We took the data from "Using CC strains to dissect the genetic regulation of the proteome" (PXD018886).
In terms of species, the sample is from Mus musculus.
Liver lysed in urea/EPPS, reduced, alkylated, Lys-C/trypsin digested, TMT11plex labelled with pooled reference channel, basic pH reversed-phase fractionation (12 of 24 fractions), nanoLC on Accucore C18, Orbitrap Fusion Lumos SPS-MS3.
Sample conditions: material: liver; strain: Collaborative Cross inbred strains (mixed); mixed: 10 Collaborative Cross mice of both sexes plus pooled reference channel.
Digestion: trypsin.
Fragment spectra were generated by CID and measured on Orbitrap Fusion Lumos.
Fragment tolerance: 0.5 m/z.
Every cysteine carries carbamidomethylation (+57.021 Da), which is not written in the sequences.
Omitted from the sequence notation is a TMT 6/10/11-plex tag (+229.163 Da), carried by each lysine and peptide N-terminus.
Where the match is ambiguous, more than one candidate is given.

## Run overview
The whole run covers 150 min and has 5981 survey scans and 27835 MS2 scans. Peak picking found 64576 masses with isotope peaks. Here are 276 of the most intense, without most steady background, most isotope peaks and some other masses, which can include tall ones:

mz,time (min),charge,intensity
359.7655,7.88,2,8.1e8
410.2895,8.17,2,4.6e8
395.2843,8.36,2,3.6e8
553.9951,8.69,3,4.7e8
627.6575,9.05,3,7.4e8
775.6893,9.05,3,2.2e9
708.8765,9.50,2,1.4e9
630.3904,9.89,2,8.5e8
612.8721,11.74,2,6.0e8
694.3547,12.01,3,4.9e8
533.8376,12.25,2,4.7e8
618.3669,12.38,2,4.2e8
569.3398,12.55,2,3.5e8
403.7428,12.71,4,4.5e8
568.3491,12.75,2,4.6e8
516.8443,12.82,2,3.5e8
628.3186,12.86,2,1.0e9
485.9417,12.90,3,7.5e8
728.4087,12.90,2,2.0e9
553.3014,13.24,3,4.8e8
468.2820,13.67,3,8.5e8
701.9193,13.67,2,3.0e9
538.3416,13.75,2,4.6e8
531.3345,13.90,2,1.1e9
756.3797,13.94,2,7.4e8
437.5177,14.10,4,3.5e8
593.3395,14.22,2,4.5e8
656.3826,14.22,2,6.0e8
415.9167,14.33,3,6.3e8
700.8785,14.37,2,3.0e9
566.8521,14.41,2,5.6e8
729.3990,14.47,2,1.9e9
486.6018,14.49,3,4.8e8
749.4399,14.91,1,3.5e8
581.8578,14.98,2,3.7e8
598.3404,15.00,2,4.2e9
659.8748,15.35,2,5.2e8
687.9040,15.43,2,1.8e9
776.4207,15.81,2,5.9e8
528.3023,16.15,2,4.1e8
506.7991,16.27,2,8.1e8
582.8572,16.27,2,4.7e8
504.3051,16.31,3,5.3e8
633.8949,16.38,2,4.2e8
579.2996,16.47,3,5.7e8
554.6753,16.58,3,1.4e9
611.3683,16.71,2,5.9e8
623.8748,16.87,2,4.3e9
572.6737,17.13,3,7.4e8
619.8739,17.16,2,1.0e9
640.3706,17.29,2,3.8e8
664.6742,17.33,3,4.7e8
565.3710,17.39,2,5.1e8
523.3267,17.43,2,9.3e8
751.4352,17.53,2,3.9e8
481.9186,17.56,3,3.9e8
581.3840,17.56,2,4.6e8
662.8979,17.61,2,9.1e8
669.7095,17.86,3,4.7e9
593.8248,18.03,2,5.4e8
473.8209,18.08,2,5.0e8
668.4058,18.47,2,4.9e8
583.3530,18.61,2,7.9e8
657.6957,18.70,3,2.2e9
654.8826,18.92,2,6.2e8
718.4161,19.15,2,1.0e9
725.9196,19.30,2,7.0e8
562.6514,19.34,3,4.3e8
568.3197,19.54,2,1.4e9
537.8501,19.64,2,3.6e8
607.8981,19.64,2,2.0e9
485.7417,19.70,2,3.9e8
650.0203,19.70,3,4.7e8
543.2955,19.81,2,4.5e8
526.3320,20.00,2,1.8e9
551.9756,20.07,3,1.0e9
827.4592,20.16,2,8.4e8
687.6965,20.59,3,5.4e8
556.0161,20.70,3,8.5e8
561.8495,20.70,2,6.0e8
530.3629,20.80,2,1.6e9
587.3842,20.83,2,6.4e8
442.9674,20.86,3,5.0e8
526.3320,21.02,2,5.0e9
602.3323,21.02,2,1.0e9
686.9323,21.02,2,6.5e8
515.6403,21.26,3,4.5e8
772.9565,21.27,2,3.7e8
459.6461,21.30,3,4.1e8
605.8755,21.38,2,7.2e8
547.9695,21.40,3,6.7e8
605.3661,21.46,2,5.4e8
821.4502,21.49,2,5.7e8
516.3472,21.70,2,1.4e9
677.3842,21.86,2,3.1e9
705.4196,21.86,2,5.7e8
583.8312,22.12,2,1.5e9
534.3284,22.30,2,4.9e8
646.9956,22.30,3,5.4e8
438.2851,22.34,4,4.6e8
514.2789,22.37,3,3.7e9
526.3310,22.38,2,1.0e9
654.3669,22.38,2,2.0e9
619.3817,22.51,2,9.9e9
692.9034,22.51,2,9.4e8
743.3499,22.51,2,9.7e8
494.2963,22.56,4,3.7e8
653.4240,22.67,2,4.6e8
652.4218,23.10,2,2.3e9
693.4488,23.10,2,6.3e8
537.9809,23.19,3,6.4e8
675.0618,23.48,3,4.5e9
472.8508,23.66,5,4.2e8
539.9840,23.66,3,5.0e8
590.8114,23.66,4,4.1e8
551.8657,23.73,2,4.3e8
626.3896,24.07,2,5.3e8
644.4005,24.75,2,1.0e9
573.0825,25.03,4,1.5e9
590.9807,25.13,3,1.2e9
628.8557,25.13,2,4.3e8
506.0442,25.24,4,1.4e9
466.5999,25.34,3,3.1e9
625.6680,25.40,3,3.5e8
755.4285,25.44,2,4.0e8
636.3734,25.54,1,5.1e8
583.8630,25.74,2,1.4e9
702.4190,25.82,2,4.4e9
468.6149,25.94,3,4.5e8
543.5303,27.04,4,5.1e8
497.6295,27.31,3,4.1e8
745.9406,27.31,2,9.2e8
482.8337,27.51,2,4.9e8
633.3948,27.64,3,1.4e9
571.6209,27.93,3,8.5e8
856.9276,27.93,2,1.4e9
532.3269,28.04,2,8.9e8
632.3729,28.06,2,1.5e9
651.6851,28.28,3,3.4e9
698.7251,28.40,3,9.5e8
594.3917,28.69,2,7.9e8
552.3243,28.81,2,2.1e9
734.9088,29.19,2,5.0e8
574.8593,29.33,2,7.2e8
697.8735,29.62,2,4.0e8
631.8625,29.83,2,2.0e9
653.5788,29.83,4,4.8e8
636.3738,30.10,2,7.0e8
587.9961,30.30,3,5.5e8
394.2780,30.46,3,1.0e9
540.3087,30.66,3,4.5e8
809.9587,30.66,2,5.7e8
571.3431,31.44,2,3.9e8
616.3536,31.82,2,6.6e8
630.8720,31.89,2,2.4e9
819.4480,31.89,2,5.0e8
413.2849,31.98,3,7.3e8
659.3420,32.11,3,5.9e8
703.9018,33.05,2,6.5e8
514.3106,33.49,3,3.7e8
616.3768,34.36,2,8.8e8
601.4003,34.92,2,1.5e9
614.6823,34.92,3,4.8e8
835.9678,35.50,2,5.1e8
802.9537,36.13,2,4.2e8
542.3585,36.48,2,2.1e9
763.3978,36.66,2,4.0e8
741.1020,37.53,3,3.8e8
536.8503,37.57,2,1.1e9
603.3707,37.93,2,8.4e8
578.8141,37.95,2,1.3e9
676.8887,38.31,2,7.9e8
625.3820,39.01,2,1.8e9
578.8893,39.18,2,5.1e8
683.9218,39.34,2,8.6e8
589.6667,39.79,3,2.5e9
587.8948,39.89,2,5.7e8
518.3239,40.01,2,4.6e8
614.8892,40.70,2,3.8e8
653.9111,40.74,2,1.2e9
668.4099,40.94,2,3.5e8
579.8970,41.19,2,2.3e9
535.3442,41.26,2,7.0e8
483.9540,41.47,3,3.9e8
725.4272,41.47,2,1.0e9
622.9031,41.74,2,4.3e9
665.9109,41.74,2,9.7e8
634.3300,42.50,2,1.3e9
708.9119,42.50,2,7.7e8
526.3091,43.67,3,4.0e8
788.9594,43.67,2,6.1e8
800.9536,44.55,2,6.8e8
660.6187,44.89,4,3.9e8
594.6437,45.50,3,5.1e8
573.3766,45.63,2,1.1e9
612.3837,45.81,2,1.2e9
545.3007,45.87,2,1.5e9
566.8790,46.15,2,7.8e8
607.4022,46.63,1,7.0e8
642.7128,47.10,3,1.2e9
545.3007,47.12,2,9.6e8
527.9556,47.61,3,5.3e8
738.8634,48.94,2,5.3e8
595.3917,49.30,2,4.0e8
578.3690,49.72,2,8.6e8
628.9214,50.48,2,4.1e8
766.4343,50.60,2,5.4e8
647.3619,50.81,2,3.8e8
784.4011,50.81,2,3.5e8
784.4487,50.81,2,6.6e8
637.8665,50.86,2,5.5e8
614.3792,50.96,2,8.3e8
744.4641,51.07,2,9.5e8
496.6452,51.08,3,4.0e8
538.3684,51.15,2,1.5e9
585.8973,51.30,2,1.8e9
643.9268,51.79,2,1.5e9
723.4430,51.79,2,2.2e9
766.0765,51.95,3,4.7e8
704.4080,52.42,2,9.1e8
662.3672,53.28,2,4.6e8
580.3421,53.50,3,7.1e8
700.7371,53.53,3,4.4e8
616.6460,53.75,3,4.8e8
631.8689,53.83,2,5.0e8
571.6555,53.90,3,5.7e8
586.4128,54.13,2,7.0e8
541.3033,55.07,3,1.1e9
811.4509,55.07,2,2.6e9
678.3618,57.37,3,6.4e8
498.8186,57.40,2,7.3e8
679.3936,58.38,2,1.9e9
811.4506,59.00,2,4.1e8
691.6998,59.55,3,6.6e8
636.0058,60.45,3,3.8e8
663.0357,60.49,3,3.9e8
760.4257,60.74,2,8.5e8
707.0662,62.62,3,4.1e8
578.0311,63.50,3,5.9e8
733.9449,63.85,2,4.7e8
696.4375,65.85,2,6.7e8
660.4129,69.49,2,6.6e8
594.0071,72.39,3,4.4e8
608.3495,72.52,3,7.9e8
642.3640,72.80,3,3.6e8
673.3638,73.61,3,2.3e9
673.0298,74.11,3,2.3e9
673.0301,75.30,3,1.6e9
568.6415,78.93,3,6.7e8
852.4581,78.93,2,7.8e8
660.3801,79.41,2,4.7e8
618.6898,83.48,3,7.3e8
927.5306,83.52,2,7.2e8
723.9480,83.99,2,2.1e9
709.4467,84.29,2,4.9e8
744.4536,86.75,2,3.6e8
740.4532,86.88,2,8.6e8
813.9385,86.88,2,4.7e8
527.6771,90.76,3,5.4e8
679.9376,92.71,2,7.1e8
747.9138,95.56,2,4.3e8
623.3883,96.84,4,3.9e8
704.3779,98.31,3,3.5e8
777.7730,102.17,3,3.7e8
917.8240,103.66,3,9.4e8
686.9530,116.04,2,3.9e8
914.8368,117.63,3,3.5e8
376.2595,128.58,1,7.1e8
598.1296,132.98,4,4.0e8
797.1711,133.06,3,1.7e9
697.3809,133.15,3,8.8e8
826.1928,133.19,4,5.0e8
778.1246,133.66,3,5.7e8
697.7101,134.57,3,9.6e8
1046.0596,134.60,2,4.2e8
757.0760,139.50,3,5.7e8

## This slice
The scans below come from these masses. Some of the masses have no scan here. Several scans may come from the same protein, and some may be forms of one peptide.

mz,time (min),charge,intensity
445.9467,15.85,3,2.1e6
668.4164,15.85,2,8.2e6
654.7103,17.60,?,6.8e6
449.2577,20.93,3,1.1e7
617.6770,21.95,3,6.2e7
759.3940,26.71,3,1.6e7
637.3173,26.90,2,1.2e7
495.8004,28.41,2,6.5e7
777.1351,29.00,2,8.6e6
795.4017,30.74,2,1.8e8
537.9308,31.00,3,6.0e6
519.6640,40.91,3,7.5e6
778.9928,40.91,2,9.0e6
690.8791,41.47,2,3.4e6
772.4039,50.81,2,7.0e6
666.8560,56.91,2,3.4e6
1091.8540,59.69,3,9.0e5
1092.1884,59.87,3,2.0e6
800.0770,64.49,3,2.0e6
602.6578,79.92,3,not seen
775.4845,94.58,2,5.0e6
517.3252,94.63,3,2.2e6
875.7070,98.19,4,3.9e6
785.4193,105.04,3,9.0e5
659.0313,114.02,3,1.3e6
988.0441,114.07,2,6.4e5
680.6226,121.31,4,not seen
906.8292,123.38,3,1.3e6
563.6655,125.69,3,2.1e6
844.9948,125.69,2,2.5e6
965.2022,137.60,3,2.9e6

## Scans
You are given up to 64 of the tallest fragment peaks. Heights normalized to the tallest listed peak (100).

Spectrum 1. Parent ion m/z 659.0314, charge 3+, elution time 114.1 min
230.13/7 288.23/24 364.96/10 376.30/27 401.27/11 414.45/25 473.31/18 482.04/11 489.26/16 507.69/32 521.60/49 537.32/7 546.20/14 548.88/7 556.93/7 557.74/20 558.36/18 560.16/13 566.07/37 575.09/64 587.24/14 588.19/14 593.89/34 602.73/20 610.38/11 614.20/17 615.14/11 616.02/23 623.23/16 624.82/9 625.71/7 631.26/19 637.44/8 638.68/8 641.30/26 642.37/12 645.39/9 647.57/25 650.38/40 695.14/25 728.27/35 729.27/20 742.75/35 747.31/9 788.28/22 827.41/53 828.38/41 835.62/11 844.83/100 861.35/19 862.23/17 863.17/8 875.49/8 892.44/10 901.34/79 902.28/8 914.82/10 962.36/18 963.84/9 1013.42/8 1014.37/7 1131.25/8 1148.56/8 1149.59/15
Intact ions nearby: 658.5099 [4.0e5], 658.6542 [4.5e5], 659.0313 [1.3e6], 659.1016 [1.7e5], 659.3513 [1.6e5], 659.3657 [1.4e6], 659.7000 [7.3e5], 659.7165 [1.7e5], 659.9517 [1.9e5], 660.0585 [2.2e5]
Best match: LQSGLVWTNCWLIR
Certainty: almost certain, 99%
Source protein: 2-aminomuconic semialdehyde dehydrogenase (Aldh8a1, Q8BH00)
Peak identities: 288.23: y2, 401.27: y3, 482.04: y7++, 507.69: b7++, 548.88: b8-H2O++, 557.74: b8++, 558.36: b3, 575.09: y8++, 587.24: y4, 624.82: y9++, 695.14: b10++, 728.27: b5, 729.27: b5 isotope, 747.31: y5, 788.28: b11++, 827.41: b6, 844.83: b12++, 861.35: y6, 901.34: b13++, 962.36: y7, 1013.42: b7, 1148.56: y8

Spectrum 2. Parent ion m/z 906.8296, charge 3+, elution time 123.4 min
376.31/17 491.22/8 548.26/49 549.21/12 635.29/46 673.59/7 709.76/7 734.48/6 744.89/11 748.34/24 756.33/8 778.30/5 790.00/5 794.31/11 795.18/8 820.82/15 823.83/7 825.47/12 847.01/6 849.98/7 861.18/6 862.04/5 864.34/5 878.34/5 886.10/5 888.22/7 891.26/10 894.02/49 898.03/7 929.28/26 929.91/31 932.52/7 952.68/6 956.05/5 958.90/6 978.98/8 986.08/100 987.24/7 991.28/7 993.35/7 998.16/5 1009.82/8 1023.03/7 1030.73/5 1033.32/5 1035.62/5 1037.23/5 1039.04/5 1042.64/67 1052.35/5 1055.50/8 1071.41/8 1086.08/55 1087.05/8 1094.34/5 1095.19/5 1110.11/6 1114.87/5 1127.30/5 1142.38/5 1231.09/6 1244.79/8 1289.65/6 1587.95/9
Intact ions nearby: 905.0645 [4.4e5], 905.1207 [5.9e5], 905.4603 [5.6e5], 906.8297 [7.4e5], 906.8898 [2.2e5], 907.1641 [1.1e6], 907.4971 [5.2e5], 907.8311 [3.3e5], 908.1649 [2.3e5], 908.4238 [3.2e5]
Best match: SINPDEAVAYGAAVQAAILSGDK
Certainty: almost certain, 99%
Source protein: Heat shock cognate 71 kDa protein (Hspa8, P63017)
Peak identities: 376.31: y1, 491.22: y2, 548.26: y3, 549.21: y3 isotope, 635.29: y4, 744.89: b13++, 748.34: y5, 756.33: b5, 794.31: b14++, 894.02: b16++, 929.91: b17++, 932.52: y7, 986.08: b18++, 1042.64: b19++, 1055.50: b8, 1086.08: b20++, 1289.65: b10, 1587.95: b14

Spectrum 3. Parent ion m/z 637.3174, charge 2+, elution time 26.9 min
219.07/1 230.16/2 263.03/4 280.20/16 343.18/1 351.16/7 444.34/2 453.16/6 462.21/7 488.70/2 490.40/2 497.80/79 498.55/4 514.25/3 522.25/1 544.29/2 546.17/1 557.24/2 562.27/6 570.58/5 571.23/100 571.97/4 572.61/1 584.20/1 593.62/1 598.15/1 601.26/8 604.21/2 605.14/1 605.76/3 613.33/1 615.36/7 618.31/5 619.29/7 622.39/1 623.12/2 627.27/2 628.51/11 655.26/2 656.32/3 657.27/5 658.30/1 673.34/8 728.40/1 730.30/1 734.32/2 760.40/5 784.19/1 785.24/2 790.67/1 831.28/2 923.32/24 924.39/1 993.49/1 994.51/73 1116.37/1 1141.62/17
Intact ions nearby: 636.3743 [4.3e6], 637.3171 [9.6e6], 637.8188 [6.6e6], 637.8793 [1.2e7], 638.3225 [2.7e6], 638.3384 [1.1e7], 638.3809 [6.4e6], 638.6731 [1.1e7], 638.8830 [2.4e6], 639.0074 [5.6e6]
Best match: NSLESYAFN
Certainty: almost certain, 99%
Source protein: Heat shock cognate 71 kDa protein (Hspa8, P63017)
Peak identities: 263.03: y2-NH3, 280.20: y2, 351.16: y3, 514.25: y4, 544.29: b3, 601.26: y5, 628.51: parent-H2O++, 655.26: b4-H2O, 656.32: b4-NH3, 673.34: b4, 760.40: b5, 923.32: b6, 924.39: b6 isotope, 994.51: b7, 1141.62: b8

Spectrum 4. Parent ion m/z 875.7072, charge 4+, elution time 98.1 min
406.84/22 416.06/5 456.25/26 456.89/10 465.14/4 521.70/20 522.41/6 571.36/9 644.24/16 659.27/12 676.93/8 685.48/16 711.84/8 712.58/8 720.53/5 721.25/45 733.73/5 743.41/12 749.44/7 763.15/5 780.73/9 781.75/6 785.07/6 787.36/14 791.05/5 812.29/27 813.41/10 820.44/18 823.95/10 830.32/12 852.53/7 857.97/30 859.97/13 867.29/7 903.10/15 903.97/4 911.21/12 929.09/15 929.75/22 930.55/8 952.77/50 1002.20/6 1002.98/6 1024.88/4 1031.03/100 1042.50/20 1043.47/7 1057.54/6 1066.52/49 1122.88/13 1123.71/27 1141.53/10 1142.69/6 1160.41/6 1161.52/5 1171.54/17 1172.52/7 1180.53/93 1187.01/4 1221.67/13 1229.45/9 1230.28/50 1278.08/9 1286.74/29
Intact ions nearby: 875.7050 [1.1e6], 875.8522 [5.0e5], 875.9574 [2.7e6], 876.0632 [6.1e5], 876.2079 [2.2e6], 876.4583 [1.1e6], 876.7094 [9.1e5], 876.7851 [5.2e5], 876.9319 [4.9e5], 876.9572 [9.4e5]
Best match: EVGEVSVLVNNAGVVSGHHLLECPDELIER
Certainty: almost certain, 99%
Source protein: Retinol dehydrogenase 10 (Rdh10, Q8VCH7)
Peak identities: 644.24: b4, 659.27: y5, 743.41: b5, 787.36: y21+++, 812.29: b6-H2O, 813.41: b6-H2O isotope, 823.95: b22+++, 830.32: b6, 857.97: y23+++, 903.10: y15++, 952.77: y16++ or y26+++, 1002.20: y17++, 1042.50: b8, 1043.47: b8 isotope, 1066.52: y19++ or b28+++, 1122.88: y20++, 1141.53: b9, 1142.69: b9 isotope, 1160.41: y9, 1161.52: y9 isotope, 1180.53: y21++, 1229.45: y22++

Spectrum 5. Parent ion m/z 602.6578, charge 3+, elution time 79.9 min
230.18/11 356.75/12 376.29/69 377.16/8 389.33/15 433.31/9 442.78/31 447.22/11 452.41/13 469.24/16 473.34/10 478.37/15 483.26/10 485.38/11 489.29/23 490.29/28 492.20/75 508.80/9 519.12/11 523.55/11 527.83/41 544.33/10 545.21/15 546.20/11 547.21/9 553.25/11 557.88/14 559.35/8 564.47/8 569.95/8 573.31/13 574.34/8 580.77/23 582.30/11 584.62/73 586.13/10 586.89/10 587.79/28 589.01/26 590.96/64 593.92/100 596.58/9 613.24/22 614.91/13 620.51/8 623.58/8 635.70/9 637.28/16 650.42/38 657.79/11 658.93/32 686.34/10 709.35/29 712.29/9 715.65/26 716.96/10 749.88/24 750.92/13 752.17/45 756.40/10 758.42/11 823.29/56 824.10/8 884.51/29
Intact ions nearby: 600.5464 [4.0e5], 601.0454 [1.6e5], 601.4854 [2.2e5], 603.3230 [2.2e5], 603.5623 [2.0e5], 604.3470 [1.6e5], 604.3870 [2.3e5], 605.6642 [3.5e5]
Best match: ALAQVDGVADFTVDR
Certainty: almost certain, 99%
Source protein: Oxygen-dependent coproporphyrinogen-III oxidase, mitochondrial (Cpox, P36552)
Peak identities: 389.33: y3, 442.78: b7++, 485.38: b3, 490.29: y4 or y9++, 492.20: b8++, 527.83: b9++, 613.24: b4, 637.28: y5, 658.93: b11++, 709.35: b12++, 712.29: b5, 752.17: y6, 823.29: y7, 824.10: y7 isotope, 884.51: b7

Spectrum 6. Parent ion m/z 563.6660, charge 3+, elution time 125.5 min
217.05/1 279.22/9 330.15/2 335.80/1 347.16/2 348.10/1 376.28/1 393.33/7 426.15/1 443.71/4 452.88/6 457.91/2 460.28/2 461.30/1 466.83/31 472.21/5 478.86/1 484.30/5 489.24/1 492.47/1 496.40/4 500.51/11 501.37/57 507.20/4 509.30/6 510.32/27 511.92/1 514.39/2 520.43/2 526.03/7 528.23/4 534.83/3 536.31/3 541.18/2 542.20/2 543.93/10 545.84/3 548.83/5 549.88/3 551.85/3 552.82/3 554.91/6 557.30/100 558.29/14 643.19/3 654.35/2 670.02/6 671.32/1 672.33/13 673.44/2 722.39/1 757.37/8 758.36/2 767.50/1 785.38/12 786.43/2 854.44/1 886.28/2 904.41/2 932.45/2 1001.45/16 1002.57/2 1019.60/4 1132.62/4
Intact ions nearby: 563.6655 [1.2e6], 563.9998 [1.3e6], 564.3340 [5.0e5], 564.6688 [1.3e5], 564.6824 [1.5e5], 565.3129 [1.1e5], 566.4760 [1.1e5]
Best match: IESILM(ox)SLPLTAR
Certainty: almost certain, 99%
Source protein: Oxygen-dependent coproporphyrinogen-III oxidase, mitochondrial (Cpox, P36552)
Peak identities: 279.22: y5++, 330.15: y3-NH3, 347.16: y3, 443.71: y8-H2O++, 452.88: y8++, 460.28: y4, 466.83: b6++, 472.21: b2, 501.37: b7-H2O++, 509.30: y9++, 510.32: b7++, 557.30: y5, 558.29: y5 isotope, 654.35: b4-H2O, 672.33: b4, 673.44: b4 isotope, 757.37: y7, 758.36: y7 isotope, 785.38: b5, 786.43: b5 isotope, 904.41: y8, 932.45: b6, 1001.45: b7-H2O, 1002.57: b7-H2O isotope, 1019.60: b7, 1132.62: b8

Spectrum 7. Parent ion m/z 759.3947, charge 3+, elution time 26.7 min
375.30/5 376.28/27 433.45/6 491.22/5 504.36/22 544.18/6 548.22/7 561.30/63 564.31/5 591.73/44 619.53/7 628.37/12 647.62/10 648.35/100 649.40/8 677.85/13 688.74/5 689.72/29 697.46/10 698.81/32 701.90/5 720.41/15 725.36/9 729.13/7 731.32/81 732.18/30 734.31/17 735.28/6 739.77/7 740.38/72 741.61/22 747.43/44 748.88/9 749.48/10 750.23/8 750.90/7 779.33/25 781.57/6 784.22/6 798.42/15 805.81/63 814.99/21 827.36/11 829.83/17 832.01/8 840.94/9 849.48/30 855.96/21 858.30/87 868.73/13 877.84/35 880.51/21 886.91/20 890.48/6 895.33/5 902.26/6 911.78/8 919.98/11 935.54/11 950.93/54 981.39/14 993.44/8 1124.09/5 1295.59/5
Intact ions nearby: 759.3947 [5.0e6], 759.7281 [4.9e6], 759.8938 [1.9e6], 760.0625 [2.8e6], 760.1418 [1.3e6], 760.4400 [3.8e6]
Best match: HIMSEPEEITTMSGQK
Certainty: almost certain, 99%
Source protein: Cleavage and polyadenylation specificity factor subunit 3 (Cpsf3, Q9QXK7)
Peak identities: 376.28: y1, 491.22: y7++, 504.36: y2, 561.30: y3, 591.73: b8++, 648.35: y4, 649.40: y4 isotope, 698.81: b10++, 725.36: y11++, 740.38: b11-H2O++, 749.48: b11++, 779.33: y5, 805.81: b12-H2O++, 814.99: b12++, 827.36: b5, 849.48: b13-H2O++, 858.30: b13++, 877.84: b14-H2O++, 880.51: y6, 886.91: b14++, 950.93: b15++, 981.39: y7, 1295.59: b9

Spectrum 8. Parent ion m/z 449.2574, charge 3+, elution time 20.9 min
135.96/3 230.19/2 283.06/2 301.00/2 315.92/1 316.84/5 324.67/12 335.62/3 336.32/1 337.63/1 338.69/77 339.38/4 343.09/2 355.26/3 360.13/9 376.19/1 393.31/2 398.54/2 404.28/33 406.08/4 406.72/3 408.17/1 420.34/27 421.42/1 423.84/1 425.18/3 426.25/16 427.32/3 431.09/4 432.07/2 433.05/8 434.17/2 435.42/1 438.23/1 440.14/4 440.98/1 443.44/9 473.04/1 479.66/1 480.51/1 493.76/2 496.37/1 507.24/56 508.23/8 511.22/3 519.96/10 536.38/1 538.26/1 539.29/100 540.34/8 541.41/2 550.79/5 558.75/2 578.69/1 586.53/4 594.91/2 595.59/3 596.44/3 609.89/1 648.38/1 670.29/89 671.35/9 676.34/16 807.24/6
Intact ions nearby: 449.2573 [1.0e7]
Best match: PVLHYFNAR
Certainty: almost certain, 99%
Source protein: Glutathione S-transferase A1 (Gsta1, P13745) (or a close relative)
Peak identities: 135.96: Imm-Y, 335.62: y5++, 338.69: b4++, 343.09: y3-NH3, 360.13: y3, 404.28: y6++, 420.34: b5++, 426.25: b2, 427.32: b2 isotope, 443.44: parent-H2O+++, 493.76: b6++, 507.24: y4, 508.23: y4 isotope, 511.22: a3, 539.29: b3, 540.34: b3 isotope, 550.79: b7++, 670.29: y5, 671.35: y5 isotope, 676.34: b4, 807.24: y6

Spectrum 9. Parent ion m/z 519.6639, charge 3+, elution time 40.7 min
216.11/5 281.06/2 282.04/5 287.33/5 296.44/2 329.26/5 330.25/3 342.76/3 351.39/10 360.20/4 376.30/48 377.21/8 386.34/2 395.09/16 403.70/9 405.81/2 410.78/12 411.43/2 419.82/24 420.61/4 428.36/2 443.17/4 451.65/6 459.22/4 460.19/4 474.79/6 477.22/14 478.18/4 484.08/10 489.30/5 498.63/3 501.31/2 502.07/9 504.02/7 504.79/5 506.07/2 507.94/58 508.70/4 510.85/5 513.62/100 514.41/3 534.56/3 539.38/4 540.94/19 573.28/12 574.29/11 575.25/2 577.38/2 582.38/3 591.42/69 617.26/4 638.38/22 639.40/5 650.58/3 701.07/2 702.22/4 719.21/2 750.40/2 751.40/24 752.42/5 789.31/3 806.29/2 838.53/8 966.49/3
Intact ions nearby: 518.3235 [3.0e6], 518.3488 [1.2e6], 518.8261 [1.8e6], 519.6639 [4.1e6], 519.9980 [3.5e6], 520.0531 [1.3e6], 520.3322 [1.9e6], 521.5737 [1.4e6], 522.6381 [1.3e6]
Best match: PVLVLSQNTK
Certainty: almost certain, 99%
Source protein: T-complex protein 1 subunit gamma (Cct3, P80318)
Peak identities: 376.30: y1 or b5++, 395.09: y5-H2O++ or y5-NH3++, 403.70: y5++, 410.78: b6-H2O++, 419.82: b6++, 477.22: y2, 478.18: y2 isotope, 484.08: b7++, 513.62: parent-H2O+++, 539.38: b3, 540.94: b8++, 573.28: y3-H2O, 591.42: y3 or b9++, 638.38: b4, 639.40: b4 isotope, 751.40: b5, 752.42: b5 isotope, 806.29: y5, 838.53: b6, 966.49: b7

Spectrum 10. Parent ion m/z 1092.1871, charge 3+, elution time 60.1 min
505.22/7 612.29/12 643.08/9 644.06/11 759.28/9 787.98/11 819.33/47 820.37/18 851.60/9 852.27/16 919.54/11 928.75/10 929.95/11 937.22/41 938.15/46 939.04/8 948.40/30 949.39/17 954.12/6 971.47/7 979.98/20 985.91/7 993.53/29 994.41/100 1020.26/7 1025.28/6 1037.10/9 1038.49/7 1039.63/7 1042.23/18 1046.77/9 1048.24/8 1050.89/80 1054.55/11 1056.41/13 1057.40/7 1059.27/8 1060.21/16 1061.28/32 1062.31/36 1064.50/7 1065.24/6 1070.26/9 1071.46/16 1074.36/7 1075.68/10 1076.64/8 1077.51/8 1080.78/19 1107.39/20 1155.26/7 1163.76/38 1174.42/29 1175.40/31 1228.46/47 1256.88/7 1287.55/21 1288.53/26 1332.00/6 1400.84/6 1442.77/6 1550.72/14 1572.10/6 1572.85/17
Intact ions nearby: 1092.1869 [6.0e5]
Best match: SPVVFCHNDCQ(deam)EGNILLLEGQENSER
Certainty: about even, 40%
Competing matches: SPVVFCHN(deam)DCQEGNILLLEGQENSER, less likely, 30%; SPVVFCHNDCQEGN(deam)ILLLEGQENSER, less likely, 25%
The fragments leave the site open.
Source protein: Choline kinase alpha (Chka, O54804)
Peak identities for the leading candidate: 505.22: y4, 612.29: b4, 643.08: b9++, 759.28: b5, 787.98: b11++, 819.33: y7, 820.37: y7 isotope, 852.27: b12++, 919.54: b6, 928.75: b14-H2O++, 938.15: b14++, 948.40: y8, 949.39: y8 isotope, 994.41: b15++, 1038.49: b7-H2O, 1042.23: b16-H2O++ or b16-NH3++, 1050.89: b16++, 1056.41: b7, 1057.40: b7 isotope, 1061.28: y9, 1107.39: b17++, 1163.76: b18++, 1174.42: y10, 1228.46: b19++, 1256.88: b20++, 1287.55: y11, 1332.00: y22++, 1400.84: y12, 1442.77: b23++, 1550.72: b25++

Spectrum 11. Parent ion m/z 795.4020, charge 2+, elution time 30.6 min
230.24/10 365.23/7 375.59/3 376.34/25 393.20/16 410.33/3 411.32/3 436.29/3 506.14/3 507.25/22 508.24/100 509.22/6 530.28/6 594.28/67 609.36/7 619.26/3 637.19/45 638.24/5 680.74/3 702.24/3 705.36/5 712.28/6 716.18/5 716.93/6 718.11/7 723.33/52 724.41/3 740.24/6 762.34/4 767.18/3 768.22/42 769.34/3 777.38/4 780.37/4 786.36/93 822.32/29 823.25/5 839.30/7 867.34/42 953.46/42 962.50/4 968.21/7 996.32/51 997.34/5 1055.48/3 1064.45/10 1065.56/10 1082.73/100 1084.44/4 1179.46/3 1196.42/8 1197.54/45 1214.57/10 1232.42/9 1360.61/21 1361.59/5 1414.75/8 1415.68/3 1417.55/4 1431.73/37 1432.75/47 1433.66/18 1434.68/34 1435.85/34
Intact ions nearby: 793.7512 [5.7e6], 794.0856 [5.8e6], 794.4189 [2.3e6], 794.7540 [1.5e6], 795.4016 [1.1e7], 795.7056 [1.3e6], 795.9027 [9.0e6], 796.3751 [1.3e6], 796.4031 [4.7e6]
Best match: YDEMVESMK
Certainty: almost certain, 99%
Source protein: 14-3-3 protein epsilon (Ywhae, P62259)
Peak identities: 365.23: a1, 376.34: y1, 393.20: b1, 507.25: y2, 508.24: b2, 509.22: b2 isotope, 594.28: y3, 609.36: a3, 619.26: b3-H2O, 637.19: b3, 638.24: b3 isotope, 705.36: y4-H2O, 723.33: y4, 724.41: y4 isotope, 740.24: a4, 768.22: b4, 769.34: b4 isotope, 786.36: parent-H2O++, 822.32: y5, 823.25: y5 isotope, 839.30: a5, 867.34: b5, 953.46: y6, 996.32: b6, 997.34: b6 isotope, 1055.48: a7, 1064.45: y7-H2O, 1179.46: y8-H2O, 1196.42: b8-H2O, 1197.54: y8, 1214.57: b8

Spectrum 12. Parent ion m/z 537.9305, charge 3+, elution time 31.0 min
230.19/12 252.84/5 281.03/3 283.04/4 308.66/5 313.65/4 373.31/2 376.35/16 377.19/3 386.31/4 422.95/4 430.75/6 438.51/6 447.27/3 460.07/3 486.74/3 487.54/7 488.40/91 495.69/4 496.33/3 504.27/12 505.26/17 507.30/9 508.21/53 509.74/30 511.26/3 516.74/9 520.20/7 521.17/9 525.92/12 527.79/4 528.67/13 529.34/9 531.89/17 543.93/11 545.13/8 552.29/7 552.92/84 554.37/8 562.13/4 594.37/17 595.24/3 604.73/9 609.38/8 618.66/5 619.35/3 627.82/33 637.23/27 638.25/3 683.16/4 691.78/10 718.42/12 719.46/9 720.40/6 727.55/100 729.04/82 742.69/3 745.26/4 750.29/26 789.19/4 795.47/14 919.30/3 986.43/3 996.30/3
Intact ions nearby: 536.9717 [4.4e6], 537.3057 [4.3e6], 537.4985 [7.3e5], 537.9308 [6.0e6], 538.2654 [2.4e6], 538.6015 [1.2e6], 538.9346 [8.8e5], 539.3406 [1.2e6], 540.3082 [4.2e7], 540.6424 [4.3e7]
Relative to scan 11, the neutral mass is about 21.98 Da heavier. The peaks in common include that scan's b2, b3, y1, y2 and y3. Shifted by that mass: scan 11's y4 to 745.26.
Best match: YDEMVESMK + a sodium ion in place of a proton (+21.982 Da) (site open)
Certainty: highly likely, 90%
Source protein: 14-3-3 protein epsilon (Ywhae, P62259)
Peak identities: 373.31: y4++, 376.35: y1, 377.19: y1 isotope, 422.95: y5++, 488.40: y6++, 507.30: y2, 508.21: b2, 509.74: b6++, 531.89: parent-H2O+++, 552.92: y7++, 594.37: y3, 595.24: y3 isotope, 609.38: a3, 637.23: b3, 638.25: b3 isotope, 745.26: y4, 750.29: b4-H2O

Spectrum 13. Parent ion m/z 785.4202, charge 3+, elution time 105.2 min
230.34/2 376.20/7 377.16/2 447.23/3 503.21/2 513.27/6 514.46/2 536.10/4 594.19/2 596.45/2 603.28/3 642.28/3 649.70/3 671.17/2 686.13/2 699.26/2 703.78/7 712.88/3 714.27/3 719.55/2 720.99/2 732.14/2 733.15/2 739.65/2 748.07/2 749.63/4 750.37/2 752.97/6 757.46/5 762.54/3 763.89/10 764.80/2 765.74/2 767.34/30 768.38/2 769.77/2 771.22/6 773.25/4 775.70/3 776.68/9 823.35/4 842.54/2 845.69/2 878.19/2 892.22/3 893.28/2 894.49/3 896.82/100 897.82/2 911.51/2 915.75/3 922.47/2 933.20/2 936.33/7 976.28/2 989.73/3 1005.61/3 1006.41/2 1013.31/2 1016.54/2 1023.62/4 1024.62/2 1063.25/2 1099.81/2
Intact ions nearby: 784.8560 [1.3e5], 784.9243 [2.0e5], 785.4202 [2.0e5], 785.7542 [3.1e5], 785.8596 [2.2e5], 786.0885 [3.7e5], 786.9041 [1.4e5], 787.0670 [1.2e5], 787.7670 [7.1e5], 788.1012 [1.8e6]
Best match: FLLGYLSWESSAEEHK
Certainty: almost certain, 99%
Source protein: TBC1 domain family member 17 (Tbc1d17, Q8BYH7)
Peak identities: 376.20: y1, 513.27: y2, 514.46: y2 isotope, 603.28: b3, 771.22: y4, 823.35: b5, 1016.54: y7, 1023.62: b7, 1024.62: b7 isotope

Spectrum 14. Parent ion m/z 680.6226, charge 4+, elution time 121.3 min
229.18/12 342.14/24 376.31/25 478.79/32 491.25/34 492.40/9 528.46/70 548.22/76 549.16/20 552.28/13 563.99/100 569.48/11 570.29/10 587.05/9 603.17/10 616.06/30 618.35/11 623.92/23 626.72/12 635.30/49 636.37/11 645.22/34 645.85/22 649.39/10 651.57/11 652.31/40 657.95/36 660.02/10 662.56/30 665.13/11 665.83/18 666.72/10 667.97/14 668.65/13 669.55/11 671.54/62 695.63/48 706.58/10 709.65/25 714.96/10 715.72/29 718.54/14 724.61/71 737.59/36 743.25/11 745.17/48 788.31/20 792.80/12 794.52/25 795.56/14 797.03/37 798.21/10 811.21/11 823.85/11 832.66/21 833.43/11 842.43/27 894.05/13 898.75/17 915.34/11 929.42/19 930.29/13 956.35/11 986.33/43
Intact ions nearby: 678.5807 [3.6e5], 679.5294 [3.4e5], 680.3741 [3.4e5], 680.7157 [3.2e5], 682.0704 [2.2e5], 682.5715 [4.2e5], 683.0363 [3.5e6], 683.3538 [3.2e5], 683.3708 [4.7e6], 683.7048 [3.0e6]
Best match: SINPDEAVAYGAAVQAAILSGDK via the M+1 peak
Certainty: highly likely, 90%
Source protein: Heat shock cognate 71 kDa protein (Hspa8, P63017)
Peak identities: 376.31: y1, 491.25: y2, 492.40: y2 isotope, 548.22: y3, 549.16: y3 isotope, 616.06: y10++, 635.30: y4, 636.37: y4 isotope, 651.57: y11++, 709.65: b12++, 715.72: y13++, 745.17: b13++, 794.52: b14++, 797.03: y14++, 832.66: y15++, 894.05: b16++, 929.42: b17++, 956.35: b7, 986.33: b18++

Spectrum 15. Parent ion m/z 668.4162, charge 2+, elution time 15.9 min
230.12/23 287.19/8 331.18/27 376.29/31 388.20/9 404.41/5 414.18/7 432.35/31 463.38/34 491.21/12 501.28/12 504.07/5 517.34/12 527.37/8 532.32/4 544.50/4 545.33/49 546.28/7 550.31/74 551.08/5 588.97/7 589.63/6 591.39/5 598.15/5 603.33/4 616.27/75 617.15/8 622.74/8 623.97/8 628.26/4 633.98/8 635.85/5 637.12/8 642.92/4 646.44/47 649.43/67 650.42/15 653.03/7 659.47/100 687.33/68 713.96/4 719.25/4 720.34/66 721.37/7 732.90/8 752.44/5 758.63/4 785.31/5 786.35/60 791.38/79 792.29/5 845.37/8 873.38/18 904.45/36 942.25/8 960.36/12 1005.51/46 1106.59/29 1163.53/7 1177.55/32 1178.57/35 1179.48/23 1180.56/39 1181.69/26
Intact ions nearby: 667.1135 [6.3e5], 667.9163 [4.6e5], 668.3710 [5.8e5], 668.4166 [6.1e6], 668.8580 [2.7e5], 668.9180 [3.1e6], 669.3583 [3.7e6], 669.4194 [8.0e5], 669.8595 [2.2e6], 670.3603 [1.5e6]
Best match: TTLAAVSSK
Certainty: almost certain, 99%
Source protein: Trans-Golgi network integral membrane protein 1 (Tgoln1, Q62313) (or a close relative)
Peak identities: 331.18: b1, 376.29: y1, 414.18: b2-H2O, 432.35: b2, 463.38: y2, 517.34: a3, 527.37: b3-H2O, 532.32: y3-H2O, 545.33: b3, 546.28: b3 isotope, 550.31: y3, 598.15: b4-H2O, 616.27: b4, 617.15: b4 isotope, 649.43: y4, 650.42: y4 isotope, 659.47: parent-H2O++, 687.33: b5, 720.34: y5, 721.37: y5 isotope, 786.35: b6, 791.38: y6, 792.29: y6 isotope, 845.37: a7, 873.38: b7, 904.45: y7, 960.36: b8, 1005.51: y8

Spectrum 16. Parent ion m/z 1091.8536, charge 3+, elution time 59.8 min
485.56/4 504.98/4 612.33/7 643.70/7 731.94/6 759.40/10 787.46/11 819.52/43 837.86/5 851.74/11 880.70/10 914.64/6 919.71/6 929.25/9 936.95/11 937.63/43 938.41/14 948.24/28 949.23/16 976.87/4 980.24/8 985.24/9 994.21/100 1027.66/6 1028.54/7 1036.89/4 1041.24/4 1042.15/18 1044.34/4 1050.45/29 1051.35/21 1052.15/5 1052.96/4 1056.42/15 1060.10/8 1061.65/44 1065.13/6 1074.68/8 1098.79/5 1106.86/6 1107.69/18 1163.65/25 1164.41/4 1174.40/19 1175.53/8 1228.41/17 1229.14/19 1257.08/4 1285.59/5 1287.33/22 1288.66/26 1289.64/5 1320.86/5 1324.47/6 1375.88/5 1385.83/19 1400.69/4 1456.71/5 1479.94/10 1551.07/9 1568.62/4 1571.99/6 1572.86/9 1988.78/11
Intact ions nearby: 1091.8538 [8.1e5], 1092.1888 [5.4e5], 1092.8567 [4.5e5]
Best match: SPVVFCHNDCQEGNILLLEGQENSER
Certainty: almost certain, 99%
Source protein: Choline kinase alpha (Chka, O54804)
Peak identities: 504.98: y4, 612.33: b4, 759.40: b5, 787.46: b11++, 851.74: b12++, 880.70: b13++, 937.63: b14++, 948.24: y8, 949.23: y8 isotope, 994.21: b15++, 1044.34: y9-NH3, 1050.45: b16++, 1056.42: b7, 1106.86: b17++, 1163.65: b18++, 1174.40: y10, 1175.53: y10 isotope, 1228.41: b19++, 1285.59: b9, 1400.69: y12, 1988.78: y17

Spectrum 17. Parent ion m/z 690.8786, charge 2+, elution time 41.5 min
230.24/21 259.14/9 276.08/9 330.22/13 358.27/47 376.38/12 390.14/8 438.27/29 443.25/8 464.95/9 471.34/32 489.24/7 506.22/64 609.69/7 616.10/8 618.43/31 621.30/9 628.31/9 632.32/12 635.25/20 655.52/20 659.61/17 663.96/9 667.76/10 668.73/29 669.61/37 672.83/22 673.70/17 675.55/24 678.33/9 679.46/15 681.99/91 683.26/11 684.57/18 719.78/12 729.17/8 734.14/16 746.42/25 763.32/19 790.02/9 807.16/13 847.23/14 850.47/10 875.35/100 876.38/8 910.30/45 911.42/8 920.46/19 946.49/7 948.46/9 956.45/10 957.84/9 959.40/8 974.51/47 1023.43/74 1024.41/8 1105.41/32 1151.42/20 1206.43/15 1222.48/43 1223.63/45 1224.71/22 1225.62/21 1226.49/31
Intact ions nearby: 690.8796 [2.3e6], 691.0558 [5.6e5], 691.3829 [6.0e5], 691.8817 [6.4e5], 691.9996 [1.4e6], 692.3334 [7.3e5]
Best match: QLFQEVMTR
Certainty: almost certain, 99%
Source protein: Nuclear receptor coactivator 1 (Ncoa1, P70365)
Peak identities: 259.14: y2-NH3, 276.08: y2, 330.22: a1, 358.27: b1, 390.14: y3-NH3, 443.25: a2, 471.34: b2, 489.24: y4-NH3, 506.22: y4, 618.43: b3, 635.25: y5, 681.99: parent-H2O++, 729.17: b4-NH3, 746.42: b4, 763.32: y6, 875.35: b5, 876.38: b5 isotope, 910.30: y7, 911.42: y7 isotope, 946.49: a6, 956.45: b6-H2O, 974.51: b6, 1023.43: y8, 1024.41: y8 isotope, 1105.41: b7, 1206.43: b8

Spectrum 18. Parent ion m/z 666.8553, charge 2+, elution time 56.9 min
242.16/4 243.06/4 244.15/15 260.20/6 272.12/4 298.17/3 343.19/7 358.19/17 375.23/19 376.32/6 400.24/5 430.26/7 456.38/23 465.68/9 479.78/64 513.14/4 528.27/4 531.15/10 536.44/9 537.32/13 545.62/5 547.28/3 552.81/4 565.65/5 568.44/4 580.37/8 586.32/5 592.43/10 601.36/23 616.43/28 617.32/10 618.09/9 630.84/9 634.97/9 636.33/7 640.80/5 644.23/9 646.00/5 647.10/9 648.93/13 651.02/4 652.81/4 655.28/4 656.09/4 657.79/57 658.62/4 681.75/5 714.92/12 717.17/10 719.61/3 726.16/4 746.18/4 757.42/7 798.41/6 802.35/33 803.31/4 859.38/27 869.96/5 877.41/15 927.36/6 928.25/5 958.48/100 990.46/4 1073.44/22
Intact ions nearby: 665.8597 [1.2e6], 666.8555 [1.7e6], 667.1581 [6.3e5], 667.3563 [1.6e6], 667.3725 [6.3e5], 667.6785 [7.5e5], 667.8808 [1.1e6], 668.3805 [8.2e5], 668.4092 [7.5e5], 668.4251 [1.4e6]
Best match: ILCGEGVDQL
Certainty: almost certain, 99%
Source protein: 2-aminomuconic semialdehyde dehydrogenase (Aldh8a1, Q8BH00)
Peak identities: 242.16: y2-H2O, 260.20: y2, 343.19: b1, 358.19: y3-NH3, 375.23: y3, 376.32: y3 isotope, 456.38: b2, 513.14: y5-H2O, 531.15: y5, 616.43: b3, 617.32: b3 isotope, 655.28: b4-H2O, 657.79: parent-H2O++, 717.17: y7, 802.35: b5, 803.31: b5 isotope, 859.38: b6, 877.41: y8, 958.48: b7, 990.46: y9, 1073.44: b8

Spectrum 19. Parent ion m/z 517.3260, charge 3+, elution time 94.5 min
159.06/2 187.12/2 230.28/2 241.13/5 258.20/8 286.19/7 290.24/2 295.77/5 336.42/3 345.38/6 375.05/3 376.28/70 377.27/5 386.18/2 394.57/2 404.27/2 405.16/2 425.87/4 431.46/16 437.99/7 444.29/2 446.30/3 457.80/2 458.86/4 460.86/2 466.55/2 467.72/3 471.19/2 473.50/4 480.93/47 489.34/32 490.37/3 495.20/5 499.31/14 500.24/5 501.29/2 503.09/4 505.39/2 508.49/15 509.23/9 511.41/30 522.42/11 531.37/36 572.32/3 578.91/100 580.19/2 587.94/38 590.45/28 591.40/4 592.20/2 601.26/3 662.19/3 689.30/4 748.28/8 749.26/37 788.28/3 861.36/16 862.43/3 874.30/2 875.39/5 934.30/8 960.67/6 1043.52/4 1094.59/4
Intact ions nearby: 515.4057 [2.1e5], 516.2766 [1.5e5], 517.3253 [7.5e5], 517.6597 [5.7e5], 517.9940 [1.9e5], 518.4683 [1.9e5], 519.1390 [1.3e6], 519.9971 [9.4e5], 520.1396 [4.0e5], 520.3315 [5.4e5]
Best match: EEIFLVTLK
Certainty: almost certain, 99%
Source protein: Zinc-alpha-2-glycoprotein (Azgp1, Q64726)
Peak identities: 295.77: y3++, 345.38: y4++, 376.28: y1, 377.27: y1 isotope, 431.46: b5++, 480.93: b6++, 489.34: y2, 490.37: y2 isotope, 511.41: parent-H2O+++, 522.42: b7-H2O++, 531.37: b7++, 572.32: y3-H2O, 578.91: b8-H2O++, 587.94: b8++, 590.45: y3, 591.40: y3 isotope, 601.26: b3, 748.28: b4, 861.36: b5, 862.43: b5 isotope, 960.67: b6

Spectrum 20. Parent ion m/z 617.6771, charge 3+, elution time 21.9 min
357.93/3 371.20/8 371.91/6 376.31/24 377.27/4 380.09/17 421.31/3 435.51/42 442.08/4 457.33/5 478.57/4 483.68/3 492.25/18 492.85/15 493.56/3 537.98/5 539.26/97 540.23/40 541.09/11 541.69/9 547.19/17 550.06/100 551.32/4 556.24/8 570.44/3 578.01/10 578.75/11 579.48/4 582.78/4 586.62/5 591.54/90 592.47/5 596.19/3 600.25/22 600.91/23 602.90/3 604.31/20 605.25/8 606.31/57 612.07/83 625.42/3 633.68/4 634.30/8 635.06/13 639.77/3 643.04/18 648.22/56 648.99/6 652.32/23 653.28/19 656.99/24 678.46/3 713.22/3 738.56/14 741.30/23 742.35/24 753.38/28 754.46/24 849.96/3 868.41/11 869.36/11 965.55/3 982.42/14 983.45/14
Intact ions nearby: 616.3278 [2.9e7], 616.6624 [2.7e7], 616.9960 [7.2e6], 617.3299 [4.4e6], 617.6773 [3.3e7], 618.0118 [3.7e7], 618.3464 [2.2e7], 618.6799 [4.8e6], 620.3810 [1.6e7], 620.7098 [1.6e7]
Best match: NIFHQNDTIYK
Certainty: almost certain, 99%
Source protein: Cytochrome P450 4A10 (Cyp4a10, O88833)
Peak identities: 371.20: b4++, 376.31: y1, 435.51: b5++, 457.33: b2, 492.25: b6++ or y6++, 539.26: y2, 540.23: y2 isotope, 550.06: b7++, 600.25: b8++, 604.31: b3, 605.25: b3 isotope, 634.30: y3-H2O, 652.32: y3, 656.99: b9++, 738.56: b10++, 741.30: b4, 753.38: y4, 868.41: y5, 869.36: b5, 982.42: y6, 983.45: b6

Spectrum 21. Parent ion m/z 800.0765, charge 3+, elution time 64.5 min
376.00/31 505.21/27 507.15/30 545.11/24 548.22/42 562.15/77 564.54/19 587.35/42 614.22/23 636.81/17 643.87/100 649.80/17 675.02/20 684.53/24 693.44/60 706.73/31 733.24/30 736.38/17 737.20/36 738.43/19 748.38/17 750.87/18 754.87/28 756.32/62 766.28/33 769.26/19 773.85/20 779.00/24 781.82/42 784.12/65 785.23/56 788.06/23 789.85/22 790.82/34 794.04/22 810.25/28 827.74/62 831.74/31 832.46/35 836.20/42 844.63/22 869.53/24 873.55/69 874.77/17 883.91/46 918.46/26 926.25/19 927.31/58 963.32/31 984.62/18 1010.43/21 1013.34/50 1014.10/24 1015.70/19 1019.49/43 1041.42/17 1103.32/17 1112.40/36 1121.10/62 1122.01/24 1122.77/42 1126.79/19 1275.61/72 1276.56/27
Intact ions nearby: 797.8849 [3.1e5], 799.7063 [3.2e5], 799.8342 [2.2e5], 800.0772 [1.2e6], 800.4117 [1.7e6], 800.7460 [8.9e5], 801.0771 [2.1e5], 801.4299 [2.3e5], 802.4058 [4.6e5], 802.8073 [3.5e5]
Best match: SNYRPFEPQTLGFSPSWR
Certainty: almost certain, 99%
Source protein: Selenide, water dikinase 2 (Sephs2, P97364)
Peak identities: 376.00: b4++, 545.11: y4, 614.22: y5-H2O, 675.02: b9++, 781.82: b11++, 810.25: b12++, 836.20: y7, 883.91: b13++, 918.46: b14-H2O++, 927.31: b14++, 984.62: y16++, 1019.49: b16++, 1041.42: y17++, 1112.40: b17++, 1275.61: y11, 1276.56: y11 isotope

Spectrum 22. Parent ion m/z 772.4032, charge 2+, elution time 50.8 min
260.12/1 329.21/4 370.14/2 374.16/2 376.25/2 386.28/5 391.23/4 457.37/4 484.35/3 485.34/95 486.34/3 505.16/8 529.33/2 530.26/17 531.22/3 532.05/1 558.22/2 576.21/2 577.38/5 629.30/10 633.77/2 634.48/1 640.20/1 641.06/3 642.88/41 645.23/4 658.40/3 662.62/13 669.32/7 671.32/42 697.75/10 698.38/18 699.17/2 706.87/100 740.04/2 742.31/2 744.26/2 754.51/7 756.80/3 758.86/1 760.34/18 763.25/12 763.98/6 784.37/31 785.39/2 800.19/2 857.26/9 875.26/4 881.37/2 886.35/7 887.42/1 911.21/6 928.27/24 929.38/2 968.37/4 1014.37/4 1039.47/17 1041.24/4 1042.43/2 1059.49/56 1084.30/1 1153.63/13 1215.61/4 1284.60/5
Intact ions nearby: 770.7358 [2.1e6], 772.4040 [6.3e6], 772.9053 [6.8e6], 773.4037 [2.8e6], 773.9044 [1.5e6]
Best match: VGVPSDPSANMGAL
Certainty: almost certain, 99%
Source protein: 2-aminomuconic semialdehyde dehydrogenase (Aldh8a1, Q8BH00)
Peak identities: 260.12: y3, 329.21: b1, 374.16: y4-NH3, 386.28: b2, 391.23: y4, 457.37: a3, 485.34: b3, 486.34: b3 isotope, 505.16: y5, 558.22: y6-H2O, 576.21: y6, 645.23: y7-H2O, 669.32: b5, 760.34: y8, 763.25: parent-H2O++, 784.37: b6, 785.39: b6 isotope, 857.26: y9-H2O, 875.26: y9, 968.37: b8, 1039.47: b9, 1059.49: y11, 1153.63: b10, 1215.61: y13, 1284.60: b11

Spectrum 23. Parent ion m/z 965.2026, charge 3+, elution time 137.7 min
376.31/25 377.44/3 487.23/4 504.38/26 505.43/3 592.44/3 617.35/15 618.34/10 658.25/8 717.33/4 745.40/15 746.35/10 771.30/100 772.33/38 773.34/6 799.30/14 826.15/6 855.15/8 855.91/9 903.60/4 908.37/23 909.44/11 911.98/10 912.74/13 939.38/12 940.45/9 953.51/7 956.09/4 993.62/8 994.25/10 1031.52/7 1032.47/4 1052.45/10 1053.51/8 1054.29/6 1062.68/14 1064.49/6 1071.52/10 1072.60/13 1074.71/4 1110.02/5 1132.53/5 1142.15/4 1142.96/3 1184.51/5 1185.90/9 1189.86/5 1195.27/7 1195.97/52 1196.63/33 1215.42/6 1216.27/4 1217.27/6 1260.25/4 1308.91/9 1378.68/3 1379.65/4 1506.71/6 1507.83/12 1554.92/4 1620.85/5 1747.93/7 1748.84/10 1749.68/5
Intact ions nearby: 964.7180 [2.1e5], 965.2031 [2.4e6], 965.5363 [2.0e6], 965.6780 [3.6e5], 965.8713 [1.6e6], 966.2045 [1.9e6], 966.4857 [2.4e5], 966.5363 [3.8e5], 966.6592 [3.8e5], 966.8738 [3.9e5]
Best match: QTQAIPYTGPFYLLYYQLQK
Certainty: almost certain, 99%
Source protein: Cleavage and polyadenylation specificity factor subunit 3 (Cpsf3, Q9QXK7)
Peak identities: 376.31: y1, 377.44: y1 isotope, 487.23: y2-NH3, 504.38: y2, 505.43: y2 isotope, 617.35: y3, 658.25: b4, 717.33: b11++, 745.40: y4, 771.30: b5, 772.33: b5 isotope, 799.30: b12++, 855.91: b13++, 908.37: y5, 909.44: y5 isotope, 911.98: b14++, 993.62: b15++, 1031.52: b7, 1032.47: b7 isotope, 1071.52: y6, 1132.53: b8, 1184.51: y7, 1195.97: b18++

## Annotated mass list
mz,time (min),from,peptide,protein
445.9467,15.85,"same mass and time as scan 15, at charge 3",TTLAAVSSK,Tgoln1 (or a close relative)
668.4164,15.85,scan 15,TTLAAVSSK,Tgoln1 (or a close relative)
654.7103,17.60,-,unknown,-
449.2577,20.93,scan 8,PVLHYFNAR,Gsta1 (or a close relative)
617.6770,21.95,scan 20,NIFHQNDTIYK,Cyp4a10
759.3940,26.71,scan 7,HIMSEPEEITTMSGQK,Cpsf3
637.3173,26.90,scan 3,NSLESYAFN,Hspa8
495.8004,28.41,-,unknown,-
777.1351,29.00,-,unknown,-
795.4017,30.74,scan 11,YDEMVESMK,Ywhae
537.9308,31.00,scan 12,YDEMVESMK with a sodium ion in place of a proton (+21.982 Da) (unlocalised),Ywhae
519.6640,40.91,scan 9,PVLVLSQNTK,Cct3
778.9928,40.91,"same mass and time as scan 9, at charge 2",PVLVLSQNTK,Cct3
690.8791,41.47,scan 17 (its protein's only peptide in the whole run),QLFQEVMTR,Ncoa1 (rests on one peptide)
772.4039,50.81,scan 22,VGVPSDPSANMGAL,Aldh8a1
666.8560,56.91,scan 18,ILCGEGVDQL,Aldh8a1
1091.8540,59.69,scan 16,SPVVFCHNDCQEGNILLLEGQENSER,Chka
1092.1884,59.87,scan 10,SPVVFCHNDCQ(deam)EGNILLLEGQENSER (site uncertain),Chka
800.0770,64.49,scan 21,SNYRPFEPQTLGFSPSWR,Sephs2
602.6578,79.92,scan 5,ALAQVDGVADFTVDR,Cpox
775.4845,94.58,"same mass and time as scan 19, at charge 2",EEIFLVTLK,Azgp1
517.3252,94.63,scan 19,EEIFLVTLK,Azgp1
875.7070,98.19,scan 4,EVGEVSVLVNNAGVVSGHHLLECPDELIER,Rdh10
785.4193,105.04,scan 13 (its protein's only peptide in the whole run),FLLGYLSWESSAEEHK,Tbc1d17 (rests on one peptide)
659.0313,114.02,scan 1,LQSGLVWTNCWLIR,Aldh8a1
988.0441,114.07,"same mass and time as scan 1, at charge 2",LQSGLVWTNCWLIR,Aldh8a1
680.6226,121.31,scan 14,SINPDEAVAYGAAVQAAILSGDK via the M+1 peak,Hspa8
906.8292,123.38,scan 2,SINPDEAVAYGAAVQAAILSGDK,Hspa8
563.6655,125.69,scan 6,IESILM(ox)SLPLTAR,Cpox
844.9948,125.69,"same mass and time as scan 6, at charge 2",IESILM(ox)SLPLTAR,Cpox
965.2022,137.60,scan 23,QTQAIPYTGPFYLLYYQLQK,Cpsf3

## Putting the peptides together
- Scans 1, 18 and 22: 3 peptides of 2-aminomuconic semialdehyde dehydrogenase (Aldh8a1, Q8BH00). These scans cover residues 316-329, 352-361 and 438-451 of its 487 residues.
- Scans 2, 3 and 14: 2 peptides of Heat shock cognate 71 kDa protein (Hspa8, P63017). These scans cover residues 362-384 and 540-548 of its 646 residues.
- Scans 5 and 6: 2 peptides of Oxygen-dependent coproporphyrinogen-III oxidase, mitochondrial (Cpox, P36552). These scans cover residues 155-169 and 403-415 of its 443 residues.
- Scans 7 and 23: 2 peptides of Cleavage and polyadenylation specificity factor subunit 3 (Cpsf3, Q9QXK7). These scans cover residues 366-381 and 513-532 of its 684 residues.